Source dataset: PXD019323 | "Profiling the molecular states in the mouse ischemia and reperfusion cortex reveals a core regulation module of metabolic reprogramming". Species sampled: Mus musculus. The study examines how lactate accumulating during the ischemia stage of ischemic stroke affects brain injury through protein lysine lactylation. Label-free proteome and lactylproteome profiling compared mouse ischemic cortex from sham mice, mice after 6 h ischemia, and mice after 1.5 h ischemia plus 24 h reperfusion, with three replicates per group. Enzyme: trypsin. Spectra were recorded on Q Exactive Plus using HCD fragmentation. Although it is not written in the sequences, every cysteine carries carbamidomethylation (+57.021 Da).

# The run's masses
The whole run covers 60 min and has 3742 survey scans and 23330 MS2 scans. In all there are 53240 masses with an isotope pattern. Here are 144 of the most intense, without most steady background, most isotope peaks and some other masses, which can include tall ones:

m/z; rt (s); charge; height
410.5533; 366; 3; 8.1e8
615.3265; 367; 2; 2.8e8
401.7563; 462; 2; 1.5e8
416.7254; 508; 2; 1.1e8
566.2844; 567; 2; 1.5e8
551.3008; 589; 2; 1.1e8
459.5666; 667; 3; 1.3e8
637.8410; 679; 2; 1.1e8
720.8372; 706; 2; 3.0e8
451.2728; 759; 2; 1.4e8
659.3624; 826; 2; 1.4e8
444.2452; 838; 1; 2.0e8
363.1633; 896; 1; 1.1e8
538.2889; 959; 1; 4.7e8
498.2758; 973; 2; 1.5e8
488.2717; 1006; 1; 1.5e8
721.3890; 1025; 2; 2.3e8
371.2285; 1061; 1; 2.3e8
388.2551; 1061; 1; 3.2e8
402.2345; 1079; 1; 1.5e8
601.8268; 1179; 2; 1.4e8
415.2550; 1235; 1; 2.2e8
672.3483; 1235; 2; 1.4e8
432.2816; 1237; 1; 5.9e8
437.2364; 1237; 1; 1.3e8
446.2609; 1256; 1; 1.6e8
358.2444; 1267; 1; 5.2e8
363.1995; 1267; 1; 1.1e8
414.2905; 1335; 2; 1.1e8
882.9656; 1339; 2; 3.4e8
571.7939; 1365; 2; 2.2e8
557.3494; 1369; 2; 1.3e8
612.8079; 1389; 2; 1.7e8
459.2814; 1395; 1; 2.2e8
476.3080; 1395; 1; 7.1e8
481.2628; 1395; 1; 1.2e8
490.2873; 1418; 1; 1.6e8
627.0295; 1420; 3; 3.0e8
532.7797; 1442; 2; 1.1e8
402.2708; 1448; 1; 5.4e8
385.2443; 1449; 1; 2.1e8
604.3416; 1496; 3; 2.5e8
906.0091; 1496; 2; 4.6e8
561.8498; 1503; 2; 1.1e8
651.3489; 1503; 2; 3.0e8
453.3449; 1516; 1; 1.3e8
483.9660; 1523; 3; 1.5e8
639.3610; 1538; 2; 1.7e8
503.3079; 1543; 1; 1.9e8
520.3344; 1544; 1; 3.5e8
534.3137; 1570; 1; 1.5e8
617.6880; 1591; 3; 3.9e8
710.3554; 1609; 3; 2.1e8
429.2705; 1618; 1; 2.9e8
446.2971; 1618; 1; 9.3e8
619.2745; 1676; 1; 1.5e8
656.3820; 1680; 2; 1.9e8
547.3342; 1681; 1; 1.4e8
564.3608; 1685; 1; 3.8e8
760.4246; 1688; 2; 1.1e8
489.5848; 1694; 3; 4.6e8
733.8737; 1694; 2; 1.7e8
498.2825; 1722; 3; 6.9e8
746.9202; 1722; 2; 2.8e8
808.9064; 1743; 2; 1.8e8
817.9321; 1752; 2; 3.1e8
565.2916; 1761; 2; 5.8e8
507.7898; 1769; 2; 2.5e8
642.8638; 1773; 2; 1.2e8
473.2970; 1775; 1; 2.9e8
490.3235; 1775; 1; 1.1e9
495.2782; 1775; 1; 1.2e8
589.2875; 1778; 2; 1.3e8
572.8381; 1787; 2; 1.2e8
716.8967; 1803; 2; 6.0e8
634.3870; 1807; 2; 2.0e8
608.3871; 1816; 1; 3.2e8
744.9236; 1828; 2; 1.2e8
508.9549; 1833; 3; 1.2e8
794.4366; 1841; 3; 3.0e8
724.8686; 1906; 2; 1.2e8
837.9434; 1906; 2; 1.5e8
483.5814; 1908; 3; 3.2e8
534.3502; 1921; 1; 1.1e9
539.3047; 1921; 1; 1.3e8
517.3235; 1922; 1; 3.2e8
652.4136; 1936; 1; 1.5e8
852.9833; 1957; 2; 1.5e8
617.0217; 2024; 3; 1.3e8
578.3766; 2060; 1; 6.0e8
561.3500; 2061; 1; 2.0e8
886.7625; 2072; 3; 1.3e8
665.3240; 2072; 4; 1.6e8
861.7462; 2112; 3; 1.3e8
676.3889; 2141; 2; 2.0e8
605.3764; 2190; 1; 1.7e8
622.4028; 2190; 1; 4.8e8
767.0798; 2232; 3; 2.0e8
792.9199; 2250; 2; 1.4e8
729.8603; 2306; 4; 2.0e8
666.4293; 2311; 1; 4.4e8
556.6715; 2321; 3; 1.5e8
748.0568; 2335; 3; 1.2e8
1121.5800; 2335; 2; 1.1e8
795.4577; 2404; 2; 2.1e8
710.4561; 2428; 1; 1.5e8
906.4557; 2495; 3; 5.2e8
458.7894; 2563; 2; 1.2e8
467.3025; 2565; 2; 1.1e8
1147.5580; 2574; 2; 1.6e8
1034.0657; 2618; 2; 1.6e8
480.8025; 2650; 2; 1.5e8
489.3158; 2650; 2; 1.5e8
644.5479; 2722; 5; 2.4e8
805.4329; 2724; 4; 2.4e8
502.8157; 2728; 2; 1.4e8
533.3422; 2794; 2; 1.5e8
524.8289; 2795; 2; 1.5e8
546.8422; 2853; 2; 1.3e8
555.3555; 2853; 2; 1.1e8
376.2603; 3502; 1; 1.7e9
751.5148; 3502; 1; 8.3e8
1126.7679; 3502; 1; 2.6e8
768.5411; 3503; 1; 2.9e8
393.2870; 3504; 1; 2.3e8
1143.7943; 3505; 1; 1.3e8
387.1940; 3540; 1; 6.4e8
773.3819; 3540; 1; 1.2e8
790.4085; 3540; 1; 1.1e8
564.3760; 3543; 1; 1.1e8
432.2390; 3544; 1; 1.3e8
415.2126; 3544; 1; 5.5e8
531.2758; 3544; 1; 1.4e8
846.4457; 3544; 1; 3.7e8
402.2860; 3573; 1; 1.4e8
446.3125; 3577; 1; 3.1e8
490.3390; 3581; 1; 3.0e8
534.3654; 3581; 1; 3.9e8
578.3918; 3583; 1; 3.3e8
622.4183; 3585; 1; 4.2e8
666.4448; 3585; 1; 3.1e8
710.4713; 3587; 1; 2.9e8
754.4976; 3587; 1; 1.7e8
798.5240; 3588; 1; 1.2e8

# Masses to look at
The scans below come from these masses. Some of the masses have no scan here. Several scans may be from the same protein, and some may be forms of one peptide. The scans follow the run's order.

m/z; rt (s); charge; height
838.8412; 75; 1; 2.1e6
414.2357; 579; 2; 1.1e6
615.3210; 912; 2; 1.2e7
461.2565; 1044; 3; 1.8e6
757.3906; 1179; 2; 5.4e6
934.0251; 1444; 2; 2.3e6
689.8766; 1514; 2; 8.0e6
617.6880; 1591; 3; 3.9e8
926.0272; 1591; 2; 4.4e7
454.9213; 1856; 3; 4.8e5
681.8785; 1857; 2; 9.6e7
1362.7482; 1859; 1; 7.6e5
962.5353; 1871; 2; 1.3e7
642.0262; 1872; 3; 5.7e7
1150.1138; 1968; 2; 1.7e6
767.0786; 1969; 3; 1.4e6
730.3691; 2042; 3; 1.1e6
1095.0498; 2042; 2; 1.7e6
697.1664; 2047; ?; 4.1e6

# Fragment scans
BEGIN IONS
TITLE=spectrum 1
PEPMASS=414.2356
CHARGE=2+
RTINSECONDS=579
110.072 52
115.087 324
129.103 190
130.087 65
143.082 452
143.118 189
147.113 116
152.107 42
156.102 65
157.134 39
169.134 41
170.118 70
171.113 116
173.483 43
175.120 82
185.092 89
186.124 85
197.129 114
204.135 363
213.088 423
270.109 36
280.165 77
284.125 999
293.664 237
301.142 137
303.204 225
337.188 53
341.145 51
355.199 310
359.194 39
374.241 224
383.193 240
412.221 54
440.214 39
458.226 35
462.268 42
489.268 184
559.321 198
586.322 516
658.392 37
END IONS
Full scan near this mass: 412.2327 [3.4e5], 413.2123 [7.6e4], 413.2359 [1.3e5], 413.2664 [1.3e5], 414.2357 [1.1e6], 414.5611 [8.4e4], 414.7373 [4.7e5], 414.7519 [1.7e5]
Peptide: AAVPDAVGK
Probability correct: 99%
Interpreted peaks: {"a2": 115.087, "y1-H2O": 129.103, "y1-NH3": 130.087, "b2": 143.082, "int. AV-CO": 143.118, "y1": 147.113, "int. VP-CO": 169.134, "int. AV": 171.113, "int. PD-CO": 185.092, "y2-H2O": 186.124, "int. VP": 197.129, "y2": 204.135, "int. PD": 213.088, "int. PDA": 284.125, "y6++": 293.664, "y3": 303.204, "y4": 374.241, "int. AVPD": 383.193, "int. PDAVG": 440.214, "y5": 489.268, "y6": 586.322}

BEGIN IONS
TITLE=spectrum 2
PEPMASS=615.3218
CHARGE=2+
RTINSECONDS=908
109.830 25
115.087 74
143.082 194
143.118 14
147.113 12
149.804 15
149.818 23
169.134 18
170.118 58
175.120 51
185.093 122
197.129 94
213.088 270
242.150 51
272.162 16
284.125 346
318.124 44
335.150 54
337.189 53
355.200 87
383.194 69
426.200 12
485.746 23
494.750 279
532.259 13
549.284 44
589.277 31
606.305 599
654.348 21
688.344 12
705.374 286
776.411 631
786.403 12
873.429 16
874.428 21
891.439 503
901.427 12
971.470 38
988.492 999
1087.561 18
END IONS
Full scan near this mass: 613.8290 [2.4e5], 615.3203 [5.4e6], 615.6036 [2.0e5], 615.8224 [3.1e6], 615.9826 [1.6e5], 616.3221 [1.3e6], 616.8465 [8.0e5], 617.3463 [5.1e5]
Compared with scan 1, this peptide measures about 402.17 Da heavier. Shared peaks include that scan's b2. Moved by the same mass: scan 1's y1 to 549.284 (y3 here), y2 to 606.305 (y4 here), y3 to 705.374 (y5 here), y4 to 776.411 (y6 here), y5 to 891.439 (y7 here).
Peptide: AAVPDAVGK[hydroxyisobutyryl]CR
Probability correct: 90%
Interpreted peaks: {"a2": 115.087, "b2": 143.082, "int. VP-CO": 169.134, "y1": 175.120, "int. PD-CO": 185.093, "int. VP": 197.129, "int. PD": 213.088, "b3": 242.150, "int. GK[hydroxyisobutyryl]": 272.162, "int. PDA": 284.125, "y2-NH3": 318.124, "y2": 335.150, "int. AVPD": 383.194, "y8-H2O++": 485.746, "y8++": 494.750, "y3-NH3": 532.259, "y3": 549.284, "y4-NH3": 589.277, "y4": 606.305, "int. PDAVGK[hydroxyisobutyryl]": 654.348, "y5-NH3": 688.344, "y5": 705.374, "y6": 776.411, "y7-H2O": 873.429, "y7": 891.439, "y8-NH3": 971.470, "y8": 988.492, "y9": 1087.561}

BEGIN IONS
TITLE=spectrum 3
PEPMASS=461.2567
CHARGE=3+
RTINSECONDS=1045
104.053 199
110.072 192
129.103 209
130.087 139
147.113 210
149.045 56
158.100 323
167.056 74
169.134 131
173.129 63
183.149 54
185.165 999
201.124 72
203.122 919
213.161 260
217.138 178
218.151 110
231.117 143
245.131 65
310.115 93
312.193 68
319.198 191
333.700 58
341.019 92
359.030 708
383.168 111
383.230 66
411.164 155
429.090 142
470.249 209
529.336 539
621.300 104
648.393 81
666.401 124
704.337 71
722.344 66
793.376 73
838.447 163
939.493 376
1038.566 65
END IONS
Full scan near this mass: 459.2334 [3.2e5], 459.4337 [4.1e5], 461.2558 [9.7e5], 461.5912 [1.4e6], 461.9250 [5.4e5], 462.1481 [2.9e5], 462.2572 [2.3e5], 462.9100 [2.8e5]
Peptide: VIMVTGDHPITAK
Probability correct: 99%
Interpreted peaks: {"M immonium": 104.053, "H immonium": 110.072, "y1-H2O": 129.103, "y1-NH3": 130.087, "y1": 147.113, "a2": 185.165, "y2-NH3": 201.124, "int. MV-CO": 203.122, "b2": 213.161, "int. IM-CO": 217.138, "y2": 218.151, "int. MV": 231.117, "int. IM": 245.131, "int. GDH": 310.115, "int. PIT": 312.193, "y3": 319.198, "y6++": 333.700, "int. PITA": 383.230, "int. TGDH": 411.164, "y9++": 470.249, "y5": 529.336, "y6": 666.401, "y8": 838.447, "y9": 939.493, "y10": 1038.566}

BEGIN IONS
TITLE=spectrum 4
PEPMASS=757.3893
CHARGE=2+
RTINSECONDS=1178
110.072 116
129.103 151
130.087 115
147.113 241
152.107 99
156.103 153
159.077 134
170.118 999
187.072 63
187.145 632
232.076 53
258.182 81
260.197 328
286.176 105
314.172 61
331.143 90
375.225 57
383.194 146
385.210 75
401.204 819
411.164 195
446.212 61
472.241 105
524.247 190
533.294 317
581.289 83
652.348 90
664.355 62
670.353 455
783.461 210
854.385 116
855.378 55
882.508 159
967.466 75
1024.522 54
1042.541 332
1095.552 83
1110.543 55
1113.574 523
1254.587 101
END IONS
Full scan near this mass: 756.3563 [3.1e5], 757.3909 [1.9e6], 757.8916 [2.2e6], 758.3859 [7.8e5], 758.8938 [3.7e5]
Peptide: DAK[hydroxyisobutyryl]ACVIHGTDLK
Probability correct: 90%
Interpreted peaks: {"H immonium": 110.072, "y1-H2O": 129.103, "y1-NH3": 130.087, "y1": 147.113, "a2": 159.077, "b2": 187.072, "int. AC": 232.076, "int. AK[hydroxyisobutyryl]-CO": 258.182, "y2": 260.197, "int. AK[hydroxyisobutyryl]": 286.176, "int. ACV": 331.143, "y3": 375.225, "b3-H2O": 383.194, "b3": 401.204, "int. HGTD": 411.164, "b4": 472.241, "y5": 533.294, "y6-H2O": 652.348, "y11++": 664.355, "y6": 670.353, "y8": 882.508, "y9-H2O": 1024.522, "y9": 1042.541, "y10": 1113.574, "b11": 1254.587}

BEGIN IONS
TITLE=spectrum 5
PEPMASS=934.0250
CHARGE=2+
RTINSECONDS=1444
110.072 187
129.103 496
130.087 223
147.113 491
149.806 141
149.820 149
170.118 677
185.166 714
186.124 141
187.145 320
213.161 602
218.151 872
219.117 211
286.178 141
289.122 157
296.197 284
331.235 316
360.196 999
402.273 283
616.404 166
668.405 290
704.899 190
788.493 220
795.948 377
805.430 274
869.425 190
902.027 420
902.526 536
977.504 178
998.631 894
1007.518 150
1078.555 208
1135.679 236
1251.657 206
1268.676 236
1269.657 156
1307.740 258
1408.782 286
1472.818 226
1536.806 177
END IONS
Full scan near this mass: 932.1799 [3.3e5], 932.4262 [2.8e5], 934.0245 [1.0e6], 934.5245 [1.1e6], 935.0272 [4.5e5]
Compared with scan 3, the neutral mass is about 485.29 Da heavier. The peaks in common include that scan's b2, y1 and y2.
Peptide: VIM[Oxidation]VTGDHPITAK[hydroxyisobutyryl]AIAK
Probability correct: 90%
Interpreted peaks: {"H immonium": 110.072, "y1-H2O": 129.103, "y1-NH3": 130.087, "y1": 147.113, "a2": 185.166, "b2": 213.161, "y2": 218.151, "int. AK[hydroxyisobutyryl]": 286.178, "b3-CH4SO": 296.197, "y3": 331.235, "b3": 360.196, "y4": 402.273, "y5": 616.404, "int. PITAK[hydroxyisobutyryl]A": 668.405, "y13++": 704.899, "y7": 788.493, "b8": 869.425, "precursor-CH4SO++": 902.027, "precursor-CH4SO++ isotope": 902.526, "y9": 998.631, "y10": 1135.679, "b12": 1251.657, "y12": 1307.740, "y13": 1408.782, "b14-CH4SO": 1472.818, "b14": 1536.806}

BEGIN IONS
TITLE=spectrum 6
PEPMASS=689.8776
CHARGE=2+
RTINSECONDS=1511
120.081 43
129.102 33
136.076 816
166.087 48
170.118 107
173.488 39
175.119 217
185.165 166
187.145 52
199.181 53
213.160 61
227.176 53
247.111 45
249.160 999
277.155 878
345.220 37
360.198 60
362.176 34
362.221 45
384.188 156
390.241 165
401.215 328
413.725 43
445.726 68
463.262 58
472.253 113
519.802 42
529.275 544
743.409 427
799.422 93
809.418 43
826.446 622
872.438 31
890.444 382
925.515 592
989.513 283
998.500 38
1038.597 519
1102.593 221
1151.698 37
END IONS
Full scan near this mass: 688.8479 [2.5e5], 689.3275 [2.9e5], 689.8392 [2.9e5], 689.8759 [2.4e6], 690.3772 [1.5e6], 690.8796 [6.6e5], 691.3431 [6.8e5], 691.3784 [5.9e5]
Peptide: YLLVM[Oxidation]K[hydroxyisobutyryl]GAPER
Probability correct: 90%
Interpreted peaks: {"Y immonium": 136.076, "y1": 175.119, "int. LV-CO": 185.165, "int. LL-CO": 199.181, "int. LV": 213.160, "int. LL": 227.176, "int. VM[Oxidation]": 247.111, "a2": 249.160, "b2": 277.155, "int. LVM[Oxidation]": 360.198, "int. M[Oxidation]K[hydroxyisobutyryl]": 362.176, "y3-NH3": 384.188, "b3": 390.241, "y3": 401.215, "y7-CH4SO++": 413.725, "y7++": 445.726, "y4": 472.253, "y5": 529.275, "y6": 743.409, "y7-CH4SO": 826.446, "y7-H2O": 872.438, "y7": 890.444, "y8-CH4SO": 925.515, "y8": 989.513, "y9-CH4SO": 1038.597, "y9": 1102.593}

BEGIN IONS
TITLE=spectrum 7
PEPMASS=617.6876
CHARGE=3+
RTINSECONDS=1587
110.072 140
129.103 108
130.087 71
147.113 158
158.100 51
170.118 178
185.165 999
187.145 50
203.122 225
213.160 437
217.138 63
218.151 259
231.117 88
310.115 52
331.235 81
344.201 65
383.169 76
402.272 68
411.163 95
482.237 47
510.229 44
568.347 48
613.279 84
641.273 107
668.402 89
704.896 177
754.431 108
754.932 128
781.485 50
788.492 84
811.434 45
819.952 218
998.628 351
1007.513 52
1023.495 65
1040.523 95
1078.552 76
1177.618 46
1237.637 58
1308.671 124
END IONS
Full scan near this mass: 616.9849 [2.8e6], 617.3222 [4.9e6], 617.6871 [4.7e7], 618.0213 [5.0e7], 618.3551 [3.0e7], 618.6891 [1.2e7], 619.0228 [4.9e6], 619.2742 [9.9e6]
Against scan 5, this peptide measures about 15.99 Da lighter. Recurring here: scan 5's b2, y1, y2, y3, y4, y7, y9 and y13++. Shifted by that mass: scan 5's b3 to 344.201.
Peptide: VIMVTGDHPITAK[hydroxyisobutyryl]AIAK
Probability correct: 80%
Competing matches: other, probability 20%
Interpreted peaks: {"H immonium": 110.072, "y1-H2O": 129.103, "y1-NH3": 130.087, "y1": 147.113, "a2": 185.165, "int. MV-CO": 203.122, "b2": 213.160, "y2": 218.151, "int. MV": 231.117, "int. GDH": 310.115, "y3": 331.235, "b3": 344.201, "y4": 402.272, "int. TGDH": 411.163, "y10++": 568.347, "int. PITAK[hydroxyisobutyryl]A": 668.402, "y13++": 704.896, "y14++": 754.431, "y14++ isotope": 754.932, "y7": 788.492, "y15-NH3++": 811.434, "y15++": 819.952, "y9": 998.628}

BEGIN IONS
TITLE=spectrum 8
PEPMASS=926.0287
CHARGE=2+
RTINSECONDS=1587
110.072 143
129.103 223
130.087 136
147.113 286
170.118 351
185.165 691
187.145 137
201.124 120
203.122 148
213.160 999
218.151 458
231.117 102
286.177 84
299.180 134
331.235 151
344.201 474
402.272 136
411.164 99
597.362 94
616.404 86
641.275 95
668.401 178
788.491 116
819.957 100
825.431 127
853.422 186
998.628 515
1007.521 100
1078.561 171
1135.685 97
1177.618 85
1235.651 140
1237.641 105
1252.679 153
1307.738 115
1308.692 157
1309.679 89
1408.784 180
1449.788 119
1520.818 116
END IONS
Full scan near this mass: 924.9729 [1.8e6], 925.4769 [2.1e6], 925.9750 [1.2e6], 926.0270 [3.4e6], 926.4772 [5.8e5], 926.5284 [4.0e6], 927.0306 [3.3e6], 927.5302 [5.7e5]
Against scan 5, the neutral mass is about 15.99 Da lighter. Shared peaks include scan 5's y3, y4, y5, y7, y9, y10, y12 and y13. Moved by the same mass: that scan's b3 to 344.201, b8 to 853.422, b12 to 1235.651, b14 to 1520.818.
Peptide: VIMVTGDHPITAK[hydroxyisobutyryl]AIAK
Probability correct: 90%
Interpreted peaks: {"H immonium": 110.072, "y1-H2O": 129.103, "y1-NH3": 130.087, "y1": 147.113, "a2": 185.165, "y2-NH3": 201.124, "int. MV-CO": 203.122, "b2": 213.160, "y2": 218.151, "int. MV": 231.117, "int. AK[hydroxyisobutyryl]": 286.177, "y3": 331.235, "b3": 344.201, "y4": 402.272, "int. TGDH": 411.164, "int. PITAK[hydroxyisobutyryl]": 597.362, "y5": 616.404, "int. PITAK[hydroxyisobutyryl]A": 668.401, "y7": 788.491, "y15++": 819.957, "a8": 825.431, "b8": 853.422, "y9": 998.628, "y10": 1135.685, "b12": 1235.651, "y12": 1307.738, "y13": 1408.784, "b13": 1449.788, "b14": 1520.818}

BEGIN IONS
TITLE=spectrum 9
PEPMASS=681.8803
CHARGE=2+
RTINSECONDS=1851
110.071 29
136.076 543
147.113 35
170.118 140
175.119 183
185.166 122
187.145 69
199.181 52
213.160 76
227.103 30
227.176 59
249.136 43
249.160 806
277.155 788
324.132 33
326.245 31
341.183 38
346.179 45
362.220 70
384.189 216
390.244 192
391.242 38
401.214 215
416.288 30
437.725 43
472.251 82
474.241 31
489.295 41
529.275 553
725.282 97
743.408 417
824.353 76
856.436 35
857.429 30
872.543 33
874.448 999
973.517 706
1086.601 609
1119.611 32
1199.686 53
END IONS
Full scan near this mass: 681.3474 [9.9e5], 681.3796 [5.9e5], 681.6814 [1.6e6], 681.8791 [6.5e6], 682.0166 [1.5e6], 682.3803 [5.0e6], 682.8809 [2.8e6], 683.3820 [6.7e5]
Relative to scan 6, this peptide measures about 15.99 Da lighter. Recurring here: scan 6's b2, b3, y1, y3, y4, y5 and y6. Moved by the same mass, divided by the ion's charge: scan 6's y7 to 874.448, y7++ to 437.725, y8 to 973.517, y9 to 1086.601.
Peptide: YLLVMK[hydroxyisobutyryl]GAPER
Probability correct: 90%
Interpreted peaks: {"Y immonium": 136.076, "y1": 175.119, "int. LV-CO": 185.166, "int. LL-CO": 199.181, "int. LV": 213.160, "int. PE": 227.103, "int. LL": 227.176, "a2": 249.160, "b2": 277.155, "int. LLV": 326.245, "int. MK[hydroxyisobutyryl]": 346.179, "y3-NH3": 384.189, "b3": 390.244, "y3": 401.214, "y7++": 437.725, "y4": 472.251, "int. MK[hydroxyisobutyryl]GA": 474.241, "y5": 529.275, "y6": 743.408, "y7-H2O": 856.436, "y7-NH3": 857.429, "y7": 874.448, "y8": 973.517, "y9": 1086.601, "y10": 1199.686}

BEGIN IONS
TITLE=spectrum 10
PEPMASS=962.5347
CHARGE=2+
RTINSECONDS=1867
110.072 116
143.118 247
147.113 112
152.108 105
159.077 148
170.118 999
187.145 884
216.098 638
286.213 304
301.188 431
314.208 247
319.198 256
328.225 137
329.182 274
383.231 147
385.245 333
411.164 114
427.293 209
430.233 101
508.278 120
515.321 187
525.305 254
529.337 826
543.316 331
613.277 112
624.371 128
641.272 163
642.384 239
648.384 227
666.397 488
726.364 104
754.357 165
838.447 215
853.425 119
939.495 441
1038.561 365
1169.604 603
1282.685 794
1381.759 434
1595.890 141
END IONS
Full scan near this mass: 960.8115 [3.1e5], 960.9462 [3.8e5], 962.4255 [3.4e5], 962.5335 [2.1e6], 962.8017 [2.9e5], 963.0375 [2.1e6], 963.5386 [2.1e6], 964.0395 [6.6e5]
Compared with scan 3, the neutral mass is about 542.31 Da heavier. The peaks in common include that scan's y1, y3, y5, y6, y8, y9 and y10.
Peptide: SAGIK[hydroxyisobutyryl]VIMVTGDHPITAK
Probability correct: 90%
Interpreted peaks: {"H immonium": 110.072, "y1": 147.113, "b2": 159.077, "b3": 216.098, "int. K[hydroxyisobutyryl]V-CO": 286.213, "y3-H2O": 301.188, "int. K[hydroxyisobutyryl]V": 314.208, "y3": 319.198, "int. IK[hydroxyisobutyryl]": 328.225, "b4": 329.182, "int. PITA": 383.231, "int. GIK[hydroxyisobutyryl]": 385.245, "int. TGDH": 411.164, "int. IK[hydroxyisobutyryl]V": 427.293, "a5": 515.321, "b5-H2O": 525.305, "y5": 529.337, "b5": 543.316, "b6-H2O": 624.371, "b6": 642.384, "y6-H2O": 648.384, "y6": 666.397, "y8": 838.447, "y9": 939.495, "y10": 1038.561, "y11": 1169.604, "y12": 1282.685, "y13": 1381.759, "y14": 1595.890}

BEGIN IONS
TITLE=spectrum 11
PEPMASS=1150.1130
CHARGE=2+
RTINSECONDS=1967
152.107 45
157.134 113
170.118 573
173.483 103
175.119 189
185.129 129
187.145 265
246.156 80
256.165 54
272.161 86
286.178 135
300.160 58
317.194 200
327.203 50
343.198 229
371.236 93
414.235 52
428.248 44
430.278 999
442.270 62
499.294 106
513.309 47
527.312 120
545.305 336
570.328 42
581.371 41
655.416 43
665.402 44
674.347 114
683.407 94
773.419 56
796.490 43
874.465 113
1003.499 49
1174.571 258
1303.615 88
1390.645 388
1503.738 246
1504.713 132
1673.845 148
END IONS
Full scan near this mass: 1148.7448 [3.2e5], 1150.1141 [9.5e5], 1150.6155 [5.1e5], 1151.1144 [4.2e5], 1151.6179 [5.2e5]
Peptide: AIAK[hydroxyisobutyryl]GVGIISEGNETVEDIAAR
Probability correct: 90%
Interpreted peaks: {"a2": 157.134, "y1": 175.119, "b2": 185.129, "y2": 246.156, "b3": 256.165, "int. K[hydroxyisobutyryl]G": 272.161, "int. AK[hydroxyisobutyryl]": 286.178, "y3": 317.194, "int. GVGI": 327.203, "int. AK[hydroxyisobutyryl]G": 343.198, "int. K[hydroxyisobutyryl]GVG": 428.248, "y4": 430.278, "int. AK[hydroxyisobutyryl]GV": 442.270, "y5": 545.305, "a7": 655.416, "b7-H2O": 665.402, "y6": 674.347, "b7": 683.407, "y7": 773.419, "b8": 796.490, "y8": 874.465, "y9": 1003.499, "y11": 1174.571, "y12": 1303.615, "y13": 1390.645, "y14": 1503.738, "y16": 1673.845}

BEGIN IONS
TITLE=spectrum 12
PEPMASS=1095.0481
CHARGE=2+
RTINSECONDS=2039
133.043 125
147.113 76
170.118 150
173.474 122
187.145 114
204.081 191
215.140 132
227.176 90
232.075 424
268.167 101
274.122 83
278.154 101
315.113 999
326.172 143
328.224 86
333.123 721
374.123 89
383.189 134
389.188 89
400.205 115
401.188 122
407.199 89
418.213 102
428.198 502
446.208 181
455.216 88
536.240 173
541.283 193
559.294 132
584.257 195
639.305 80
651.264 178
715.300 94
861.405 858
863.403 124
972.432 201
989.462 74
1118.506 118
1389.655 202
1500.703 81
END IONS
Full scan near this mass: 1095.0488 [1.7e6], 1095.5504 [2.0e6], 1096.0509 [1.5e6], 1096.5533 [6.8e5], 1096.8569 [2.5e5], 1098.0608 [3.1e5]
Peptide: CATILLQGK[hydroxyisobutyryl]EQPLDEEMK
Probability correct: 90%
Interpreted peaks: {"a1": 133.043, "y1": 147.113, "int. TI-CO": 187.145, "a2": 204.081, "int. TI": 215.140, "int. IL": 227.176, "b2": 232.075, "y2": 278.154, "b3-H2O": 315.113, "int. PLD": 326.172, "int. TIL": 328.224, "b3": 333.123, "int. DEE": 374.123, "y3-H2O": 389.188, "y3": 407.199, "a4": 418.213, "b4-H2O": 428.198, "b4": 446.208, "int. PLDE": 455.216, "y4": 536.240, "b5-H2O": 541.283, "b5": 559.294, "int. PLDEE": 584.257, "y5": 651.264, "int. PLDEEM": 715.300, "y7": 861.405, "y8-NH3": 972.432, "y8": 989.462, "y9": 1118.506, "y11": 1389.655, "y12-NH3": 1500.703}

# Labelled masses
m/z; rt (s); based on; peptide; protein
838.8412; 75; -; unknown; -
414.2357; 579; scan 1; AAVPDAVGK; Atp1a3 (or a close relative)
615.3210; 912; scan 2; AAVPDAVGK[hydroxyisobutyryl]CR; Atp1a3 (or a close relative)
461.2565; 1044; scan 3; VIMVTGDHPITAK; Atp1a3 (or a close relative)
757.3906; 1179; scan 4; DAK[hydroxyisobutyryl]ACVIHGTDLK; Atp1a3
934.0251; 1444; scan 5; VIM[Oxidation]VTGDHPITAK[hydroxyisobutyryl]AIAK; Atp1a3 (or a close relative)
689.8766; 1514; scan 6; YLLVM[Oxidation]K[hydroxyisobutyryl]GAPER; Atp1a3
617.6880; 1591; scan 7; VIMVTGDHPITAK[hydroxyisobutyryl]AIAK (uncertain); Atp1a3 (or a close relative), if the peptide is right
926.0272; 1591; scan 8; VIMVTGDHPITAK[hydroxyisobutyryl]AIAK; Atp1a3 (or a close relative)
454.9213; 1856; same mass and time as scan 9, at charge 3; YLLVMK[hydroxyisobutyryl]GAPER; Atp1a3
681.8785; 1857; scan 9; YLLVMK[hydroxyisobutyryl]GAPER; Atp1a3
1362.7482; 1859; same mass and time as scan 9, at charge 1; YLLVMK[hydroxyisobutyryl]GAPER; Atp1a3
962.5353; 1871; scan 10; SAGIK[hydroxyisobutyryl]VIMVTGDHPITAK; Atp1a3 (or a close relative)
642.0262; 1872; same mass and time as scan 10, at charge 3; SAGIK[hydroxyisobutyryl]VIMVTGDHPITAK; Atp1a3 (or a close relative)
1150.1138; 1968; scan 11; AIAK[hydroxyisobutyryl]GVGIISEGNETVEDIAAR; Atp1a3 (or a close relative)
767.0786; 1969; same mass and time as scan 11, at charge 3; AIAK[hydroxyisobutyryl]GVGIISEGNETVEDIAAR; Atp1a3 (or a close relative)
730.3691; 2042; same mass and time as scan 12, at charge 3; CATILLQGK[hydroxyisobutyryl]EQPLDEEMK; Atp1a3
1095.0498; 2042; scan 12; CATILLQGK[hydroxyisobutyryl]EQPLDEEMK; Atp1a3
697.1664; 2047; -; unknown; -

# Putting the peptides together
- Scans 1, 2, 3, 4, 5, 6, 8, 9, 10, 11 and 12: 9 peptides of Sodium/potassium-transporting ATPase subunit alpha-3 (Atp1a3, Q6PIC6). These scans cover residues 493-503, 508-525, 587-637 and 649-661 of its 1013 residues. 6 of the peptides could also come from a close relative. Scan 7 may belong here too.